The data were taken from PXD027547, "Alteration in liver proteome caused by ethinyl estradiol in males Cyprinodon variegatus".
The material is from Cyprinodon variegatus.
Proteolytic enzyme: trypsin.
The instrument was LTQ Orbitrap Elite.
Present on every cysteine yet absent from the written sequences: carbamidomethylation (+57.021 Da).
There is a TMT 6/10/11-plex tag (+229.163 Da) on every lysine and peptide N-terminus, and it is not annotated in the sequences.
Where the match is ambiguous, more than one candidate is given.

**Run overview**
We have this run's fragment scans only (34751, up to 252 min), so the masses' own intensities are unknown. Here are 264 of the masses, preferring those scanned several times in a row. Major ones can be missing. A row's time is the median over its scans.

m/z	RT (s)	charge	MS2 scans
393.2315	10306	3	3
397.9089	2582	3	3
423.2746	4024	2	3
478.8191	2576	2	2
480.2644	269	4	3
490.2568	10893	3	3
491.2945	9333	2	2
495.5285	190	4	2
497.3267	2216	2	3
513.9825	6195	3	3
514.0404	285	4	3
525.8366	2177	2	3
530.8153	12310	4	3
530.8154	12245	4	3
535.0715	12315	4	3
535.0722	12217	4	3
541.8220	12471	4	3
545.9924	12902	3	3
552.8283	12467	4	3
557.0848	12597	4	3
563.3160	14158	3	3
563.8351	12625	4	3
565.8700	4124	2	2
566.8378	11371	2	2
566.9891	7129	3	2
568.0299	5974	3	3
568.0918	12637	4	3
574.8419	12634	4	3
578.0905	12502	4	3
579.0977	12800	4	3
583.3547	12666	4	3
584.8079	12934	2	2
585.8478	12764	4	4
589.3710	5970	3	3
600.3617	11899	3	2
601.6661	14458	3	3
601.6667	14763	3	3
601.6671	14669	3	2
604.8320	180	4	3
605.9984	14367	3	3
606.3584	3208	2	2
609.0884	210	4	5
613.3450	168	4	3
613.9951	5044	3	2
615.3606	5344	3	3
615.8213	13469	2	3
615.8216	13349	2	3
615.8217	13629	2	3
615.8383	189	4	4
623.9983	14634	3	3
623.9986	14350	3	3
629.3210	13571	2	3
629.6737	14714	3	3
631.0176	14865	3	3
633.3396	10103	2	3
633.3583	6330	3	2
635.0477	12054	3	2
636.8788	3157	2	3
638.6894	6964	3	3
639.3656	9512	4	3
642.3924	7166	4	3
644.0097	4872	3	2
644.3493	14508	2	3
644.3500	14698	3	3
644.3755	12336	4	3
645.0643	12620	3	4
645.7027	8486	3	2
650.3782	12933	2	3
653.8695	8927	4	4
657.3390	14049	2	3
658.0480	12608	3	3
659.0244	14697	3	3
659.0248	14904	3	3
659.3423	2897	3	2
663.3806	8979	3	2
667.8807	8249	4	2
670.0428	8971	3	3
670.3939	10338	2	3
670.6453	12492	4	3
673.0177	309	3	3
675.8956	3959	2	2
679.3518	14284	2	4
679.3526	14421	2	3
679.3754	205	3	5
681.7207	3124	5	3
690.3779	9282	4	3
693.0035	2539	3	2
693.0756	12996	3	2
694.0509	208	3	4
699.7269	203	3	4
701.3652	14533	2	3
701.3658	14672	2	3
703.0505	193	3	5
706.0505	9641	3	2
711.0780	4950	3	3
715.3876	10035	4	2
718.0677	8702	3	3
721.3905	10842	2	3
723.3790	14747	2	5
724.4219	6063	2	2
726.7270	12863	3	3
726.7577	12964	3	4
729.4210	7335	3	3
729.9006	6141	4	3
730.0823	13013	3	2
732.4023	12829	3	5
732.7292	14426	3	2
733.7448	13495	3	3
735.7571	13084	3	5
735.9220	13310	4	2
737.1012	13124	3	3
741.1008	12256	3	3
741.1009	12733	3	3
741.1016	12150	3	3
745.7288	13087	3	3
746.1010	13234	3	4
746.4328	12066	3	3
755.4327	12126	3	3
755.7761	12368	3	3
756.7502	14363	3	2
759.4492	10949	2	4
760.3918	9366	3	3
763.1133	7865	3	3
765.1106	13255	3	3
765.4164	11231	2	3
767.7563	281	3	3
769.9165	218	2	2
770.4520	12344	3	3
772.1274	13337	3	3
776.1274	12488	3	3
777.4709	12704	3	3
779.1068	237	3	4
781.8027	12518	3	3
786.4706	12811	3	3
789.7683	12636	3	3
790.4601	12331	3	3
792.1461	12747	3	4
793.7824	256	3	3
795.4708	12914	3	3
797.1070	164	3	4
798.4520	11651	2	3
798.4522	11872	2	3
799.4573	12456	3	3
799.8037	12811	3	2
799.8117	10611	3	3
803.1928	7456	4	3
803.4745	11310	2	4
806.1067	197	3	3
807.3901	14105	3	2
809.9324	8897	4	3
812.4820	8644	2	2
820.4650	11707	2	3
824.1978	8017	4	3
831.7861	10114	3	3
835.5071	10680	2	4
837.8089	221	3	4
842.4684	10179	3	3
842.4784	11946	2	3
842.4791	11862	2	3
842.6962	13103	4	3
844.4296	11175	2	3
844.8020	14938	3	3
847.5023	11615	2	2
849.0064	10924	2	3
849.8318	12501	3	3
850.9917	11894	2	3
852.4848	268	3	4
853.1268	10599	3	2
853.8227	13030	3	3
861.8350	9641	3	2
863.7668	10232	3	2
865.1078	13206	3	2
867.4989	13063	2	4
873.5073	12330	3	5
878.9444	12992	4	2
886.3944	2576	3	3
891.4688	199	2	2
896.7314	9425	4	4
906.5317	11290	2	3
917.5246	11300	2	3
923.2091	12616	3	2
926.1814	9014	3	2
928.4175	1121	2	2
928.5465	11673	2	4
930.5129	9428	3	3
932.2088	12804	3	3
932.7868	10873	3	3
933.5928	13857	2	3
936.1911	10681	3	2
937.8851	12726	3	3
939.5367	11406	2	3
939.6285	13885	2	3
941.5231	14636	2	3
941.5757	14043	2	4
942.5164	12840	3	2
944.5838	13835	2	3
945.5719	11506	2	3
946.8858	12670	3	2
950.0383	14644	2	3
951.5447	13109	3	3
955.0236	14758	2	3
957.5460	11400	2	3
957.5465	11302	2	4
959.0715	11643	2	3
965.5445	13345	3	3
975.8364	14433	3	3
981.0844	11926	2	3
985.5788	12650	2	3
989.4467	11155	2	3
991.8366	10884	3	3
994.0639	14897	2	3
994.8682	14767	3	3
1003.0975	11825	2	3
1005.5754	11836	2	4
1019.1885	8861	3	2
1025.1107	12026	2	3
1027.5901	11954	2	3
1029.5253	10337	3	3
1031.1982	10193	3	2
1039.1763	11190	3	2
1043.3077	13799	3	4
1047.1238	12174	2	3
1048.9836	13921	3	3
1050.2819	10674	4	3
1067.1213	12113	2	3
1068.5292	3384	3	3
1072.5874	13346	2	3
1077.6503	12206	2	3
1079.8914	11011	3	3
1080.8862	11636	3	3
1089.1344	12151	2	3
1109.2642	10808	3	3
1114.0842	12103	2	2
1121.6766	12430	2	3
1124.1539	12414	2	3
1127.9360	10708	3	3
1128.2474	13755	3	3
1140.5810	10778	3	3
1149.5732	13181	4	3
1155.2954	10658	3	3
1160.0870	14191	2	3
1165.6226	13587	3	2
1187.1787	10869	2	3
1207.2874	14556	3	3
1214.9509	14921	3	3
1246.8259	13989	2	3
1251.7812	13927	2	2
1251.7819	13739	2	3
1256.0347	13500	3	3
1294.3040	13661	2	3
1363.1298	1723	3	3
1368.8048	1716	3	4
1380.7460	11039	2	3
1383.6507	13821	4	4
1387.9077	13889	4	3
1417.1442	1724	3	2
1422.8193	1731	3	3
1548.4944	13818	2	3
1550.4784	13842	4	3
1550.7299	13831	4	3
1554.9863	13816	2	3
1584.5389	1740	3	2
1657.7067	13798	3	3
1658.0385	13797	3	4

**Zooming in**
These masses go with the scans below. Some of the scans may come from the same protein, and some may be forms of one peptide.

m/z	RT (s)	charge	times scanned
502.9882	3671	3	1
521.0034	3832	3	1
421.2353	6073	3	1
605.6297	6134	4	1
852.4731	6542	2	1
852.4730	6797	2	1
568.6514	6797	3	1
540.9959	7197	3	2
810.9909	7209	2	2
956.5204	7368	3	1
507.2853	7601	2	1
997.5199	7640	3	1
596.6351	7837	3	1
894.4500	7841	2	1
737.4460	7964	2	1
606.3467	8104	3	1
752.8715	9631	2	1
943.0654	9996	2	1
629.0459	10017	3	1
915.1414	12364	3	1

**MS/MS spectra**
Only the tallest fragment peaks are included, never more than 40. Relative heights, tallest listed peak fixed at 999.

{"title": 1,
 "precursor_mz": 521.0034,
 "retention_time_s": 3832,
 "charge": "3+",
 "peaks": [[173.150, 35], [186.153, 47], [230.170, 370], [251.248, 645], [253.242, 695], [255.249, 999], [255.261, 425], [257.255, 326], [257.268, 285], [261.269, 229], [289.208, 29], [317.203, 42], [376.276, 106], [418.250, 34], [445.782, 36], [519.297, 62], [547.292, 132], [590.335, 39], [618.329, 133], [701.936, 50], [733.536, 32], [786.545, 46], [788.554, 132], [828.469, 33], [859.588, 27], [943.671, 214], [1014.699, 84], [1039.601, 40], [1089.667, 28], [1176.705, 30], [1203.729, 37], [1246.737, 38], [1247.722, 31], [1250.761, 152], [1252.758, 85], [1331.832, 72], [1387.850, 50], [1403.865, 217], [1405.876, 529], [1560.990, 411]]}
Putative IDs:
1. STEAPLKK - 90%
Protein: Aminomethyltransferase (A0A3Q2CTK3)
Fragment matches: 230.170 = intact tag, 289.208 = a1, 317.203 = b1, 376.276 = y1, 418.250 = b2, 519.297 = a3, 547.292 = b3, 590.335 = a4, 618.329 = b4, 733.536 = y2, 828.469 = b6, 943.671 = y4, 1014.699 = y5, 1560.990 = prec

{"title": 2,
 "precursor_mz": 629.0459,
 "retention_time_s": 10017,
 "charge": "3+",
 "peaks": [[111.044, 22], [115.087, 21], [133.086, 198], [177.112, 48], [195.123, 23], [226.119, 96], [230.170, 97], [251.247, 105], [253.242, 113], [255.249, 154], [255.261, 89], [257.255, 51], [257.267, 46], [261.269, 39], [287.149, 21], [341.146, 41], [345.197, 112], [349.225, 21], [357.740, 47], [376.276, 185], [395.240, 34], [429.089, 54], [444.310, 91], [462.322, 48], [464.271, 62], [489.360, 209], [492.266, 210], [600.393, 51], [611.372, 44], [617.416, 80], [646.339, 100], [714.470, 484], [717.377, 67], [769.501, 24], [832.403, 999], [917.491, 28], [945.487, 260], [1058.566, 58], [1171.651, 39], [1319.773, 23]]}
Putative IDs:
1. DFPGADIIIPQIK - 99%
Protein: Aminomethyltransferase (A0A3Q2CTK3)
Fragment matches: 226.119 = int. PQ, 230.170 = intact tag, 341.146 = int. PGAD, 345.197 = b1, 349.225 = y4-NH3^2, 357.740 = y4^2, 376.276 = y1, 464.271 = a2, 489.360 = y2, 492.266 = b2, 600.393 = y3-NH3, 617.416 = y3, 646.339 = b4, 714.470 = y4, 717.377 = b5, 832.403 = b6, 917.491 = a7, 945.487 = b7, 1058.566 = b8, 1171.651 = b9

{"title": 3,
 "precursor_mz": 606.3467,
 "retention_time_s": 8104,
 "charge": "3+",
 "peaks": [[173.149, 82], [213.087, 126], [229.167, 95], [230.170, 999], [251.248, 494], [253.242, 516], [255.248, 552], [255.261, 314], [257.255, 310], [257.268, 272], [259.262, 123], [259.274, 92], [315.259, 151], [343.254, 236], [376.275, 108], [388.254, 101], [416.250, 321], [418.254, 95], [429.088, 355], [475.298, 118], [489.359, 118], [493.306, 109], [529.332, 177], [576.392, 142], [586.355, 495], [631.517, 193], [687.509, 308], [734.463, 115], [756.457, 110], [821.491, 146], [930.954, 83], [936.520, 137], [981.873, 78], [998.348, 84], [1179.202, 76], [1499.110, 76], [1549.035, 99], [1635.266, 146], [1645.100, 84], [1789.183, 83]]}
Putative IDs:
1. WLGPTPN(deam)SSASKL - 90%
Protein: Glutathione S-transferase kappa (A0A3Q2C6M4)
Fragment matches: 230.170 = intact tag, 388.254 = a1, 416.250 = b1, 489.359 = y2, 529.332 = b2, 576.392 = y3, 586.355 = b3, 734.463 = y5, 821.491 = y6, 936.520 = y7

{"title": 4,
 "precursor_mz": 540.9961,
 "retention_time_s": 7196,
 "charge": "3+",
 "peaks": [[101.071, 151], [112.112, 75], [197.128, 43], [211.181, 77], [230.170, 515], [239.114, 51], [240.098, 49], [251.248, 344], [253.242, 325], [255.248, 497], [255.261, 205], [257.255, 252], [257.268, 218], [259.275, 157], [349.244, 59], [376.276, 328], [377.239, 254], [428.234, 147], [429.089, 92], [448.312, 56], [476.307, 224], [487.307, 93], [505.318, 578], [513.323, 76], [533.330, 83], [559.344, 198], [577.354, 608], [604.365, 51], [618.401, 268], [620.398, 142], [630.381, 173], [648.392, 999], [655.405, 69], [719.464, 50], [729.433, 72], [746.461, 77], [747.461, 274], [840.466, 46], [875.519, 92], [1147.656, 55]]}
Putative IDs:
1. FVTAVQQIEK - 99%
Protein: Glutathione S-transferase kappa (A0A3Q2C6M4)
Fragment matches: 101.071 = Q immonium, 230.170 = intact tag, 349.244 = a1, 376.276 = y1, 377.239 = b1, 448.312 = a2, 476.307 = b2, 487.307 = y2-H2O, 505.318 = y2, 559.344 = b3-H2O, 577.354 = b3, 618.401 = y3, 620.398 = a4, 630.381 = b4-H2O, 648.392 = b4, 719.464 = a5, 729.433 = y4-NH3, 746.461 = y4, 747.461 = b5, 875.519 = b6

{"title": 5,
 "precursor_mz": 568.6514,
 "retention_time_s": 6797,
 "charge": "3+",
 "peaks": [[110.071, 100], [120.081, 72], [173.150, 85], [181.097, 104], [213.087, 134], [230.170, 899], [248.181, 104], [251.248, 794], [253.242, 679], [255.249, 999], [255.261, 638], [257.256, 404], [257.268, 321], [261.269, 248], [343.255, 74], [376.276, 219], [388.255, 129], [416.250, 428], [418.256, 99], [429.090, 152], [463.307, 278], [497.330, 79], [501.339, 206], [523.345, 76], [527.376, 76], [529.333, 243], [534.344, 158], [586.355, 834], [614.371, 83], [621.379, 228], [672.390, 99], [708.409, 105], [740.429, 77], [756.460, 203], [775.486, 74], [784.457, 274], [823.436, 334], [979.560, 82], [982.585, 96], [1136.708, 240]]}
Against scan 3, the neutral mass is about 113.09 Da lighter. Recurring here: scan 3's b1, b2 and b3. Shifted by that mass: that scan's y2 to 376.276 (y1 here), y3 to 463.307 (y2 here), y5 to 621.379 (y4 here), y6 to 708.409 (y5 here), y7 to 823.436 (y6 here).
Putative IDs:
1. WLGPTPN(deam)SSASK - 90%
Protein: Glutathione S-transferase kappa (A0A3Q2C6M4)
Fragment matches: 230.170 = intact tag, 376.276 = y1, 388.255 = a1, 416.250 = b1, 463.307 = y2, 501.339 = a2, 529.333 = b2, 534.344 = y3, 586.355 = b3, 621.379 = y4, 708.409 = y5, 756.460 = a5, 784.457 = b5, 823.436 = y6

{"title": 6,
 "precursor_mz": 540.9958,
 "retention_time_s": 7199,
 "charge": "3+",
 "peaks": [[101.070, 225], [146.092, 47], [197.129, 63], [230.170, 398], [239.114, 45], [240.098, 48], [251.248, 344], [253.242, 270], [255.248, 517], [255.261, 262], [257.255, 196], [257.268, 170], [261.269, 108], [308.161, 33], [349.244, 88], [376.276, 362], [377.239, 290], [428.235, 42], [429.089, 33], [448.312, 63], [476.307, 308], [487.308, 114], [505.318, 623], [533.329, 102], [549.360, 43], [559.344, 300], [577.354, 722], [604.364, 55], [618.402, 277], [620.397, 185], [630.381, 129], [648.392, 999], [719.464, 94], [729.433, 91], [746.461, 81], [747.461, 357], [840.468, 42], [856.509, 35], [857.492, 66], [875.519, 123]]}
Same precursor as scan 4 and at about the same time. The peaks in common include that scan's b3, b4, b5, b6, y1, y2, y3 and y4.
Putative IDs:
1. FVTAVQQIEK - 99%
Protein: Glutathione S-transferase kappa (A0A3Q2C6M4)
Fragment matches: 101.070 = Q immonium, 230.170 = intact tag, 349.244 = a1, 376.276 = y1, 377.239 = b1, 448.312 = a2, 476.307 = b2, 487.308 = y2-H2O, 505.318 = y2, 549.360 = a3, 559.344 = b3-H2O, 577.354 = b3, 618.402 = y3, 620.397 = a4, 630.381 = b4-H2O, 648.392 = b4, 719.464 = a5, 729.433 = y4-NH3, 746.461 = y4, 747.461 = b5, 856.509 = y5-H2O, 875.519 = b6

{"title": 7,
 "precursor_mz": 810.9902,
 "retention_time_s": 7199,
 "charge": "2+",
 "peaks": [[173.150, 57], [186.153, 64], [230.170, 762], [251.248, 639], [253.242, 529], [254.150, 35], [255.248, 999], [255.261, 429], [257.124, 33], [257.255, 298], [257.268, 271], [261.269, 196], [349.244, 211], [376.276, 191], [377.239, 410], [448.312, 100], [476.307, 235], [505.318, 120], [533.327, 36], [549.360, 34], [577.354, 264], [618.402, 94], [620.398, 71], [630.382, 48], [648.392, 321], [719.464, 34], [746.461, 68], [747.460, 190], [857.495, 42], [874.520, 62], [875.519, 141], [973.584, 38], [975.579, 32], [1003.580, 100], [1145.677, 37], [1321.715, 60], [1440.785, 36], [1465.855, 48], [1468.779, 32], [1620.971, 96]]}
Same neutral mass as scan 6, in a different charge state and at about the same time. Recurring here: scan 6's b3, b4, b5, b6, y1, y2, y3 and y4.
Putative IDs:
1. FVTAVQQIEK - 99%
Protein: Glutathione S-transferase kappa (A0A3Q2C6M4)
Fragment matches: 230.170 = intact tag, 349.244 = a1, 376.276 = y1, 377.239 = b1, 448.312 = a2, 476.307 = b2, 505.318 = y2, 549.360 = a3, 577.354 = b3, 618.402 = y3, 620.398 = a4, 630.382 = b4-H2O, 648.392 = b4, 719.464 = a5, 746.461 = y4, 747.460 = b5, 874.520 = y5, 875.519 = b6, 973.584 = y6, 975.579 = a7, 1003.580 = b7, 1145.677 = y8, 1620.971 = prec

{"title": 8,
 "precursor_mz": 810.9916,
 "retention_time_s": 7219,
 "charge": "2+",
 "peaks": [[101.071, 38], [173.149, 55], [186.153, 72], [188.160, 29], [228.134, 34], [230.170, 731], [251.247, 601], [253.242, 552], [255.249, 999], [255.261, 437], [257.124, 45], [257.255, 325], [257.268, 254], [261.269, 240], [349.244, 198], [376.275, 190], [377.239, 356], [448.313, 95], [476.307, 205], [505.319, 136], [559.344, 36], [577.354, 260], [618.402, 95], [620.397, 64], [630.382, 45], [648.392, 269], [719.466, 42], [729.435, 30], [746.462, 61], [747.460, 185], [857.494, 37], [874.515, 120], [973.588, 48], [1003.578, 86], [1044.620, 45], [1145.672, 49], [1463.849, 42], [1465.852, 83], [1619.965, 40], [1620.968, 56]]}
The same neutral mass as scan 4, in a different charge state and at about the same time. Shared peaks include that scan's b2, b3, b4, b5, y1, y2, y3 and y4.
Putative IDs:
1. FVTAVQQIEK - 99%
Protein: Glutathione S-transferase kappa (A0A3Q2C6M4)
Fragment matches: 101.071 = Q immonium, 230.170 = intact tag, 349.244 = a1, 376.275 = y1, 377.239 = b1, 448.313 = a2, 476.307 = b2, 505.319 = y2, 559.344 = b3-H2O, 577.354 = b3, 618.402 = y3, 620.397 = a4, 630.382 = b4-H2O, 648.392 = b4, 719.466 = a5, 729.435 = y4-NH3, 746.462 = y4, 747.460 = b5, 874.515 = y5, 973.588 = y6, 1003.578 = b7, 1044.620 = y7, 1145.672 = y8, 1620.968 = prec

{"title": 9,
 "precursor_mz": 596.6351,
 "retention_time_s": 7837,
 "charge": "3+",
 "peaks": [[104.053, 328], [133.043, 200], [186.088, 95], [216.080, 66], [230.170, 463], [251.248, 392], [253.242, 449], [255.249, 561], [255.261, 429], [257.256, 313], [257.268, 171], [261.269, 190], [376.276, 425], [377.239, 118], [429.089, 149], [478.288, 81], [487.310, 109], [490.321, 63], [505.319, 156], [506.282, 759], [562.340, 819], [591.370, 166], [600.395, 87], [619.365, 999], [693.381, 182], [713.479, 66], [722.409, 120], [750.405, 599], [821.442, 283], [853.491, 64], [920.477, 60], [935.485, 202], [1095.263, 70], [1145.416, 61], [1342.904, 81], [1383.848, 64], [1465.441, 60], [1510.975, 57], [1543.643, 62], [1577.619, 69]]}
Putative IDs:
1. FELMANCMGEK - 99%
Protein: Glutathione S-transferase kappa (A0A3Q2C6M4)
Fragment matches: 104.053 = M immonium, 133.043 = C(cam) immonium, 186.088 = int. AN, 230.170 = intact tag, 376.276 = y1, 377.239 = b1, 478.288 = a2, 487.310 = y2-H2O, 505.319 = y2, 506.282 = b2, 562.340 = y3, 591.370 = a3, 619.365 = b3, 693.381 = y4, 722.409 = a4, 750.405 = b4, 821.442 = b5, 935.485 = b6

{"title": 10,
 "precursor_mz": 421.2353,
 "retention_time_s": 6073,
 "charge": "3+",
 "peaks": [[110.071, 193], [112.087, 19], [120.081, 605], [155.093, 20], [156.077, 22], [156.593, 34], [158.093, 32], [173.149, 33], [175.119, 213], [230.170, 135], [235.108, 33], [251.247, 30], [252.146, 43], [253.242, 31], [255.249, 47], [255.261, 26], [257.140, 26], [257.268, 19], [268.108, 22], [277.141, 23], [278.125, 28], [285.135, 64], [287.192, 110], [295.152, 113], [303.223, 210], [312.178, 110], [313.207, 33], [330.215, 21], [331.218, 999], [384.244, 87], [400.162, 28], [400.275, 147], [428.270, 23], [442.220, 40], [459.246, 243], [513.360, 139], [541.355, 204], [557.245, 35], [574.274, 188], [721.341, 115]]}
Putative IDs:
1. TPLFDFHR - 99%
Protein: Aminomethyltransferase (A0A3Q2CTK3)
Fragment matches: 110.071 = H immonium, 112.087 = R-NH3 immonium, 120.081 = F immonium, 156.593 = y2^2, 158.093 = y1-NH3, 175.119 = y1, 230.170 = intact tag, 257.140 = int. FH-CO, 285.135 = int. FH, 295.152 = y2-NH3, 303.223 = a1, 312.178 = y2, 331.218 = b1, 400.162 = int. DFH, 400.275 = a2, 428.270 = b2, 442.220 = y3-NH3, 459.246 = y3, 513.360 = a3, 541.355 = b3, 557.245 = y4-NH3, 574.274 = y4, 721.341 = y5

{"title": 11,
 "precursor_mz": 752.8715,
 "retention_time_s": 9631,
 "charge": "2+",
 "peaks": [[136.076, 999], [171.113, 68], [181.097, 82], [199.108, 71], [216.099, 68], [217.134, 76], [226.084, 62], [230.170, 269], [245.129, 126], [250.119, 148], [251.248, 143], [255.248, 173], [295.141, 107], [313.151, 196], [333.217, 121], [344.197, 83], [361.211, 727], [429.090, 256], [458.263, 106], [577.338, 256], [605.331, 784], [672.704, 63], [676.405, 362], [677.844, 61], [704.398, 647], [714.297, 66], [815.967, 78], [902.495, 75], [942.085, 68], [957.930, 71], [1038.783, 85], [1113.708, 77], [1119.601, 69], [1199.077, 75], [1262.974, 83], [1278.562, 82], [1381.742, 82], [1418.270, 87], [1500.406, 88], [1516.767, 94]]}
Putative IDs:
1. MPFVPTNYYSG - 95%
Protein: Aminomethyltransferase (A0A3Q2CTK3)
Fragment matches: 136.076 = Y immonium, 171.113 = int. PT-CO, 181.097 = int. PT-H2O, 199.108 = int. PT, 216.099 = int. TN, 217.134 = int. PF-CO, 230.170 = intact tag, 245.129 = int. PF, 295.141 = int. PTN-H2O, 313.151 = int. PTN, 333.217 = a1, 344.197 = int. PFV, 361.211 = b1, 458.263 = b2, 577.338 = a3, 605.331 = b3, 676.405 = a4, 704.398 = b4, 902.495 = b6

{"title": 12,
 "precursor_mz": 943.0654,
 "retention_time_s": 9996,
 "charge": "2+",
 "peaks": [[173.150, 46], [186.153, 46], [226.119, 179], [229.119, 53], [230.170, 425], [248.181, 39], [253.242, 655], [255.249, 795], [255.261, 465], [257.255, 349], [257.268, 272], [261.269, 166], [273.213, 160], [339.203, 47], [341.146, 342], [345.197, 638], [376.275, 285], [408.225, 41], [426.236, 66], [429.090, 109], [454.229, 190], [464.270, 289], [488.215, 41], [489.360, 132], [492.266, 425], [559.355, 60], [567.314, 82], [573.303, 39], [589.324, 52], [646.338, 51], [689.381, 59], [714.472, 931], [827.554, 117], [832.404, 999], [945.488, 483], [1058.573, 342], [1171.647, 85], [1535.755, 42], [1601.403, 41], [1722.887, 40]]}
Same neutral mass as scan 2, in a different charge state and at about the same time. Recurring here: that scan's b4, b6, b7, b8, b9, y1, y2 and y4.
Putative IDs:
1. DFPGADIIIPQIK - 99%
Protein: Aminomethyltransferase (A0A3Q2CTK3)
Fragment matches: 226.119 = int. PQ, 229.119 = int. DI, 230.170 = intact tag, 339.203 = int. IPQ, 341.146 = int. PGAD, 345.197 = b1, 376.275 = y1, 454.229 = int. PGADI, 464.270 = a2, 489.360 = y2, 492.266 = b2, 567.314 = int. PGADII, 589.324 = b3, 646.338 = b4, 714.472 = y4, 827.554 = y5, 832.404 = b6, 945.488 = b7, 1058.573 = b8, 1171.647 = b9

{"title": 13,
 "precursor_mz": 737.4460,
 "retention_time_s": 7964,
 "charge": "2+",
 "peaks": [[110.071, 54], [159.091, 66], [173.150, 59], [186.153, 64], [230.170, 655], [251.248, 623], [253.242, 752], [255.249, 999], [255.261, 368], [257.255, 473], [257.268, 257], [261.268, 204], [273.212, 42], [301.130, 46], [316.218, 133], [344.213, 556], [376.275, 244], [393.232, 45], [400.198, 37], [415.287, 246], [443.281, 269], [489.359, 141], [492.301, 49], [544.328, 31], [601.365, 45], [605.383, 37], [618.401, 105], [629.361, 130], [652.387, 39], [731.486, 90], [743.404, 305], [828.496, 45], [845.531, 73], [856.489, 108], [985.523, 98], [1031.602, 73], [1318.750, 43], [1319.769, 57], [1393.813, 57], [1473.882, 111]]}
Putative IDs:
1. NVWNIELK - 99%
Protein: Glutathione S-transferase kappa (A0A3Q2C6M4)
Fragment matches: 159.091 = W immonium, 230.170 = intact tag, 316.218 = a1, 344.213 = b1, 376.275 = y1, 400.198 = int. VWN, 415.287 = a2, 443.281 = b2, 489.359 = y2, 601.365 = a3, 618.401 = y3, 629.361 = b3, 731.486 = y4, 743.404 = b4, 828.496 = y5-NH3, 845.531 = y5, 856.489 = b5, 985.523 = b6, 1031.602 = y6, 1473.882 = prec

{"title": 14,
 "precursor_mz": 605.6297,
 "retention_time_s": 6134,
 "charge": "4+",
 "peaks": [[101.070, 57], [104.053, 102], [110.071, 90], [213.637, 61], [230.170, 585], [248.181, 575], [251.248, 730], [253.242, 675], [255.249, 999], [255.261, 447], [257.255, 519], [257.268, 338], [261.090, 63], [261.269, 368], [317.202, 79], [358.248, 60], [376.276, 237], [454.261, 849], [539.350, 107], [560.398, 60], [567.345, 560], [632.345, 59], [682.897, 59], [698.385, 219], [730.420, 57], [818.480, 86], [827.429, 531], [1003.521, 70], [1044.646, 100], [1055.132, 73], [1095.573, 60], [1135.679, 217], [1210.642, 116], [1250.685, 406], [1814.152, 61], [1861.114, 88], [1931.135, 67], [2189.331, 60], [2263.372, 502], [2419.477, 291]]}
Putative IDs:
1. KAGLTDSKIEEALK - 70%
Protein: Glutathione S-transferase kappa (A0A3Q2C6M4), if the peptide is right
Fragment matches: 230.170 = intact tag, 358.248 = b3^2, 376.276 = y1, 560.398 = y3, 818.480 = y5, 1044.646 = b6, 1931.135 = b12

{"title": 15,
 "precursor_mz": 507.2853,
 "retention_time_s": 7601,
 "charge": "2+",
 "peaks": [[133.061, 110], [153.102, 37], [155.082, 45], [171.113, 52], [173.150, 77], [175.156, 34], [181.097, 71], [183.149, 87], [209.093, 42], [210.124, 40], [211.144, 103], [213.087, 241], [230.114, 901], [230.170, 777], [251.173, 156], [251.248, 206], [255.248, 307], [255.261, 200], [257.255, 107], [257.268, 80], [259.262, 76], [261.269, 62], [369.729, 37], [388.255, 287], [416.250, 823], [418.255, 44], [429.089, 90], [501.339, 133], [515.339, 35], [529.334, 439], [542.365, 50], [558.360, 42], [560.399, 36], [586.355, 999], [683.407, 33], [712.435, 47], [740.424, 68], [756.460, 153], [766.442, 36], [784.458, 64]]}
Against scan 5, the neutral mass is about 690.38 Da lighter. Shared peaks include that scan's b1, b2, b3 and b5. Shifted by that mass: scan 5's y6 to 133.061 (y1 here).
Putative IDs:
1. WLGPTPN - 99%
Protein: Glutathione S-transferase kappa (A0A3Q2C6M4)
Fragment matches: 133.061 = y1, 155.082 = int. GP, 171.113 = int. LG, 213.087 = y2-NH3, 230.114 = y2, 230.170 = intact tag, 388.255 = a1, 416.250 = b1, 501.339 = a2, 529.334 = b2, 558.360 = a3, 586.355 = b3, 683.407 = b4, 756.460 = a5, 766.442 = b5-H2O, 784.458 = b5

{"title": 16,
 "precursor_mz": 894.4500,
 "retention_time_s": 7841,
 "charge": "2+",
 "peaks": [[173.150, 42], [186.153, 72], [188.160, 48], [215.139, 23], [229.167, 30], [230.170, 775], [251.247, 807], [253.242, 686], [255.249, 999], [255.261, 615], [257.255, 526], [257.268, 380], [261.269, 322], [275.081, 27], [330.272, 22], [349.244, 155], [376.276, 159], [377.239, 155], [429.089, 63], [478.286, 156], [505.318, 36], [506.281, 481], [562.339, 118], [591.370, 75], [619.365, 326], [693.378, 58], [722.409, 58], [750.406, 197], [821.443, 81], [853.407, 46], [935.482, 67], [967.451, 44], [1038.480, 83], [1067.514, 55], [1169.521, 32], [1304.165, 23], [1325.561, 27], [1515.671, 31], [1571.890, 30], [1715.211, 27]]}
The same neutral mass as scan 9, in a different charge state and at about the same time. The peaks in common include that scan's b3, b4, b5, b6, y1, y2, y3 and y4.
Putative IDs:
1. FELMANCMGEK - 99%
Protein: Glutathione S-transferase kappa (A0A3Q2C6M4)
Fragment matches: 230.170 = intact tag, 349.244 = a1, 376.276 = y1, 377.239 = b1, 478.286 = a2, 505.318 = y2, 506.281 = b2, 562.339 = y3, 591.370 = a3, 619.365 = b3, 693.378 = y4, 722.409 = a4, 750.406 = b4, 821.443 = b5, 853.407 = y5, 935.482 = b6, 967.451 = y6, 1038.480 = y7, 1169.521 = y8

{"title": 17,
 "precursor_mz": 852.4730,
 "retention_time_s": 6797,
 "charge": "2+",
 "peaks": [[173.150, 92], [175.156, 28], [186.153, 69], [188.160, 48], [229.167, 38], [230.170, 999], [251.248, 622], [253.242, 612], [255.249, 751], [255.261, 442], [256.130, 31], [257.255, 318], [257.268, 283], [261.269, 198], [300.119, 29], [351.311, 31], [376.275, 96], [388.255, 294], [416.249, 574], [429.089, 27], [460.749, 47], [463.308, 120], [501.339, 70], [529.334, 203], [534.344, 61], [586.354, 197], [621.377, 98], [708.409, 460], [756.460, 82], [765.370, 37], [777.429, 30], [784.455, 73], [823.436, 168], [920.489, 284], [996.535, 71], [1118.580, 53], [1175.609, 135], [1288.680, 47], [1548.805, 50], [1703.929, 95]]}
The same neutral mass as scan 5, at another charge and at about the same time. Recurring here: that scan's b3, b5, y1, y2, y3, y4, y5 and y6.
Putative IDs:
1. WLGPTPN(deam)SSASK - 99%
Protein: Glutathione S-transferase kappa (A0A3Q2C6M4)
Fragment matches: 230.170 = intact tag, 256.130 = int. GPT, 300.119 = int. PN(deam)S, 376.275 = y1, 388.255 = a1, 416.249 = b1, 460.749 = y7^2, 463.308 = y2, 501.339 = a2, 529.334 = b2, 534.344 = y3, 586.354 = b3, 621.377 = y4, 708.409 = y5, 756.460 = a5, 784.455 = b5, 823.436 = y6, 920.489 = y7, 996.535 = b7, 1118.580 = y9, 1175.609 = y10, 1703.929 = prec

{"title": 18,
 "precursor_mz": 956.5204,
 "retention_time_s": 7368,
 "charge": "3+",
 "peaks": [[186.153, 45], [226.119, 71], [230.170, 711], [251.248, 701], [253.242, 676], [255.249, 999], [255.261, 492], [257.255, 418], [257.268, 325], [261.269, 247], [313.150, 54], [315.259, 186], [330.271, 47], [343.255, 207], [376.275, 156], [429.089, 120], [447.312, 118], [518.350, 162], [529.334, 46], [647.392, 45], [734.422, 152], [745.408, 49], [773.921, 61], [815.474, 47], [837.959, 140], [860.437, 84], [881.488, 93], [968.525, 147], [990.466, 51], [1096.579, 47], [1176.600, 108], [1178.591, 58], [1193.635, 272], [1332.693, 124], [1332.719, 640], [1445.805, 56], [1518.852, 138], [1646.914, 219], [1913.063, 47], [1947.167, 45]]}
Putative IDs:
1. IWSEDKDITQPQSFSEAAK - 99%
Protein: Glutathione S-transferase kappa (A0A3Q2C6M4)
Fragment matches: 230.170 = intact tag, 313.150 = int. PQS, 315.259 = a1, 343.255 = b1, 376.275 = y1, 447.312 = y2, 518.350 = y3, 529.334 = b2, 647.392 = y4, 734.422 = y5, 745.408 = b4, 837.959 = b10^2, 860.437 = b5, 881.488 = y6, 968.525 = y7, 1096.579 = y8, 1176.600 = y9-NH3, 1193.635 = y9, 1332.719 = b7, 1445.805 = b8

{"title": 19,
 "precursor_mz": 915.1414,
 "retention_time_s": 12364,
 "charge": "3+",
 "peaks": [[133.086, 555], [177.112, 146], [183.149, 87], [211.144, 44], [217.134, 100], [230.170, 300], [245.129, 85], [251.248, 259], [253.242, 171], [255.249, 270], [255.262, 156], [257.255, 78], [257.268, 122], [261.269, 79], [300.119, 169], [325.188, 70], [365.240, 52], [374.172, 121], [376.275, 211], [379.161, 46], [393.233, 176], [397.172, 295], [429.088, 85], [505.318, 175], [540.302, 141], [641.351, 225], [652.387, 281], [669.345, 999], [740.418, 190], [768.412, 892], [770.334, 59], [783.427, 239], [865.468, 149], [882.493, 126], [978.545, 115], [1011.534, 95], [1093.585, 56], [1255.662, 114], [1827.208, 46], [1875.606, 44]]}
Putative IDs:
1. YFEVPINPPSDPFEVMFEK - 99%
Protein: Glutathione S-transferase kappa (A0A3Q2C6M4)
Fragment matches: 183.149 = int. PI-CO, 211.144 = int. PI, 217.134 = int. PF-CO, 230.170 = intact tag, 245.129 = int. PF, 300.119 = int. PSD, 325.188 = int. PIN, 365.240 = a1, 374.172 = int. PFE, 376.275 = y1, 393.233 = b1, 397.172 = int. PPSD, 505.318 = y2, 540.302 = b2, 641.351 = a3, 652.387 = y3, 669.345 = b3, 740.418 = a4, 768.412 = b4, 783.427 = y4, 865.468 = b5, 882.493 = y5, 978.545 = b6, 1011.534 = y6, 1255.662 = y8

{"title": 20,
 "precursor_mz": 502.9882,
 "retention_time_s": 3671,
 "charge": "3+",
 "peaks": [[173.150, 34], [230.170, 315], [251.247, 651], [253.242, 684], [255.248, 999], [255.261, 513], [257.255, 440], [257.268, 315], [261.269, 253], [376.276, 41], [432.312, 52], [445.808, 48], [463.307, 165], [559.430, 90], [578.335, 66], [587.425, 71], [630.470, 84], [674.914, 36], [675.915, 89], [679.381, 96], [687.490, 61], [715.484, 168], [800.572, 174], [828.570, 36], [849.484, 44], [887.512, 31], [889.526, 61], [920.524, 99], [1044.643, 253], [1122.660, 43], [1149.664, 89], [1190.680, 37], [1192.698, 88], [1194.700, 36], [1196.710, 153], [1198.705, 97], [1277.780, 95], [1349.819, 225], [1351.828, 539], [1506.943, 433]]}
Putative IDs:
1. KAGLTDSK - 99%
Protein: Glutathione S-transferase kappa (A0A3Q2C6M4)
Fragment matches: 230.170 = intact tag, 376.276 = y1, 463.307 = y2, 559.430 = a1, 578.335 = y3, 587.425 = b1, 630.470 = a2, 679.381 = y4, 687.490 = a3, 715.484 = b3, 800.572 = a4, 828.570 = b4, 849.484 = y6, 920.524 = y7, 1044.643 = b6, 1506.943 = prec

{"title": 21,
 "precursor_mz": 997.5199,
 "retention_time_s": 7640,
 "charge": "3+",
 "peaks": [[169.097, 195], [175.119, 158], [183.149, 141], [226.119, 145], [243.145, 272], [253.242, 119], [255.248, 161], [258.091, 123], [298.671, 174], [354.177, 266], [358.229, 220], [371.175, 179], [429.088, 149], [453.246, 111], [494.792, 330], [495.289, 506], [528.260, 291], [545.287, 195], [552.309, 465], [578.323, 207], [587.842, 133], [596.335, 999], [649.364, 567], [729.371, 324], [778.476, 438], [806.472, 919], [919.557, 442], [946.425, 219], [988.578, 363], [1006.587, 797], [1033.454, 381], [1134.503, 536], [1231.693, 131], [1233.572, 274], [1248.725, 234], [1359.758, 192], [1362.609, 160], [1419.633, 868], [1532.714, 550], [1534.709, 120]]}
Putative IDs:
1. QHTPILSPAGQVIGEVTSGCPSPCLR - 99%
Protein: Aminomethyltransferase (A0A3Q2CTK3)
Fragment matches: 169.097 = int. PA, 175.119 = y1, 226.119 = int. PAG, 258.091 = int. CP, 298.671 = b3^2, 354.177 = int. PAGQ, 358.229 = b1, 371.175 = int. PCL, 453.246 = int. PAGQV, 494.792 = b7-H2O^2, 495.289 = b2, 528.260 = y4-NH3, 545.287 = y4, 578.323 = b3-H2O, 587.842 = b9^2, 596.335 = b3, 729.371 = y6, 778.476 = a5, 806.472 = b5, 919.557 = b6, 946.425 = y8, 988.578 = b7-H2O, 1006.587 = b7, 1033.454 = y9, 1134.503 = y10, 1231.693 = b10, 1233.572 = y11, 1359.758 = b11, 1362.609 = y12, 1419.633 = y13, 1532.714 = y14

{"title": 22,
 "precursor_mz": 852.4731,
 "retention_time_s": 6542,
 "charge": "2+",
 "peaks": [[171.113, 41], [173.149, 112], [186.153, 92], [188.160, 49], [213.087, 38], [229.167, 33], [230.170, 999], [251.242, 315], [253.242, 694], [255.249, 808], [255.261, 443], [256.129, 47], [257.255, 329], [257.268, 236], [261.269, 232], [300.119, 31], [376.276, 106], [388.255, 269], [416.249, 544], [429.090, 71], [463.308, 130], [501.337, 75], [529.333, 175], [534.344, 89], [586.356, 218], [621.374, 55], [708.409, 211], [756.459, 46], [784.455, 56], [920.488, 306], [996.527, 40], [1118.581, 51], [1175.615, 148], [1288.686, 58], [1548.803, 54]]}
The same precursor as scan 17, but 4 min earlier. Recurring here: scan 17's y1, y2, y3, y4, y5, y7, y9 and y10.
Putative IDs:
1. WLGPTPN(deam)SSASK - 98%
Protein: Glutathione S-transferase kappa (A0A3Q2C6M4)
Fragment matches: 230.170 = intact tag, 256.129 = int. GPT, 300.119 = int. PN(deam)S, 376.276 = y1, 388.255 = a1, 416.249 = b1, 463.308 = y2, 501.337 = a2, 529.333 = b2, 534.344 = y3, 586.356 = b3, 621.374 = y4, 708.409 = y5, 756.459 = a5, 784.455 = b5, 920.488 = y7, 996.527 = b7, 1118.581 = y9, 1175.615 = y10, 1288.686 = y11

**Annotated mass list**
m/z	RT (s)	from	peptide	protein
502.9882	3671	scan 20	KAGLTDSK	Glutathione S-transferase kappa (A0A3Q2C6M4)
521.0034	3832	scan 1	STEAPLKK	Aminomethyltransferase (A0A3Q2CTK3)
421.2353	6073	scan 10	TPLFDFHR	Aminomethyltransferase (A0A3Q2CTK3)
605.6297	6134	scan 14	KAGLTDSKIEEALK (uncertain)	Glutathione S-transferase kappa (A0A3Q2C6M4), if the peptide is right
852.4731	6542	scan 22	WLGPTPN(deam)SSASK	Glutathione S-transferase kappa (A0A3Q2C6M4)
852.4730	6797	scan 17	WLGPTPN(deam)SSASK	Glutathione S-transferase kappa (A0A3Q2C6M4)
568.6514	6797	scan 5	WLGPTPN(deam)SSASK	Glutathione S-transferase kappa (A0A3Q2C6M4)
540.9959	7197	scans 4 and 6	FVTAVQQIEK	Glutathione S-transferase kappa (A0A3Q2C6M4)
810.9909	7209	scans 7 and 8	FVTAVQQIEK	Glutathione S-transferase kappa (A0A3Q2C6M4)
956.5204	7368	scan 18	IWSEDKDITQPQSFSEAAK	Glutathione S-transferase kappa (A0A3Q2C6M4)
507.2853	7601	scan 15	WLGPTPN	Glutathione S-transferase kappa (A0A3Q2C6M4)
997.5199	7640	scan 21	QHTPILSPAGQVIGEVTSGCPSPCLR	Aminomethyltransferase (A0A3Q2CTK3)
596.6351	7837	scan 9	FELMANCMGEK	Glutathione S-transferase kappa (A0A3Q2C6M4)
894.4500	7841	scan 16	FELMANCMGEK	Glutathione S-transferase kappa (A0A3Q2C6M4)
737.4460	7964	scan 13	NVWNIELK	Glutathione S-transferase kappa (A0A3Q2C6M4)
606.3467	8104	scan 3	WLGPTPN(deam)SSASKL	Glutathione S-transferase kappa (A0A3Q2C6M4)
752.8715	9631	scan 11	MPFVPTNYYSG	Aminomethyltransferase (A0A3Q2CTK3)
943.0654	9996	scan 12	DFPGADIIIPQIK	Aminomethyltransferase (A0A3Q2CTK3)
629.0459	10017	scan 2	DFPGADIIIPQIK	Aminomethyltransferase (A0A3Q2CTK3)
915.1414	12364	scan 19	YFEVPINPPSDPFEVMFEK	Glutathione S-transferase kappa (A0A3Q2C6M4)

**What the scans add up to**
- Scans 1, 2, 10, 11, 12 and 21: 5 peptides of Aminomethyltransferase (A0A3Q2CTK3). These scans cover residues 38-53, 311-323, 342-367 and 402-412 of its 412 residues.
- Scans 3, 4, 5, 6, 7, 8, 9, 13, 15, 16, 17, 18, 19, 20 and 22: 9 peptides of Glutathione S-transferase kappa (A0A3Q2C6M4). These scans cover residues 30-37, 75-93, 101-110, 127-153 and 205-228 of its 228 residues. Scan 14 may belong here too.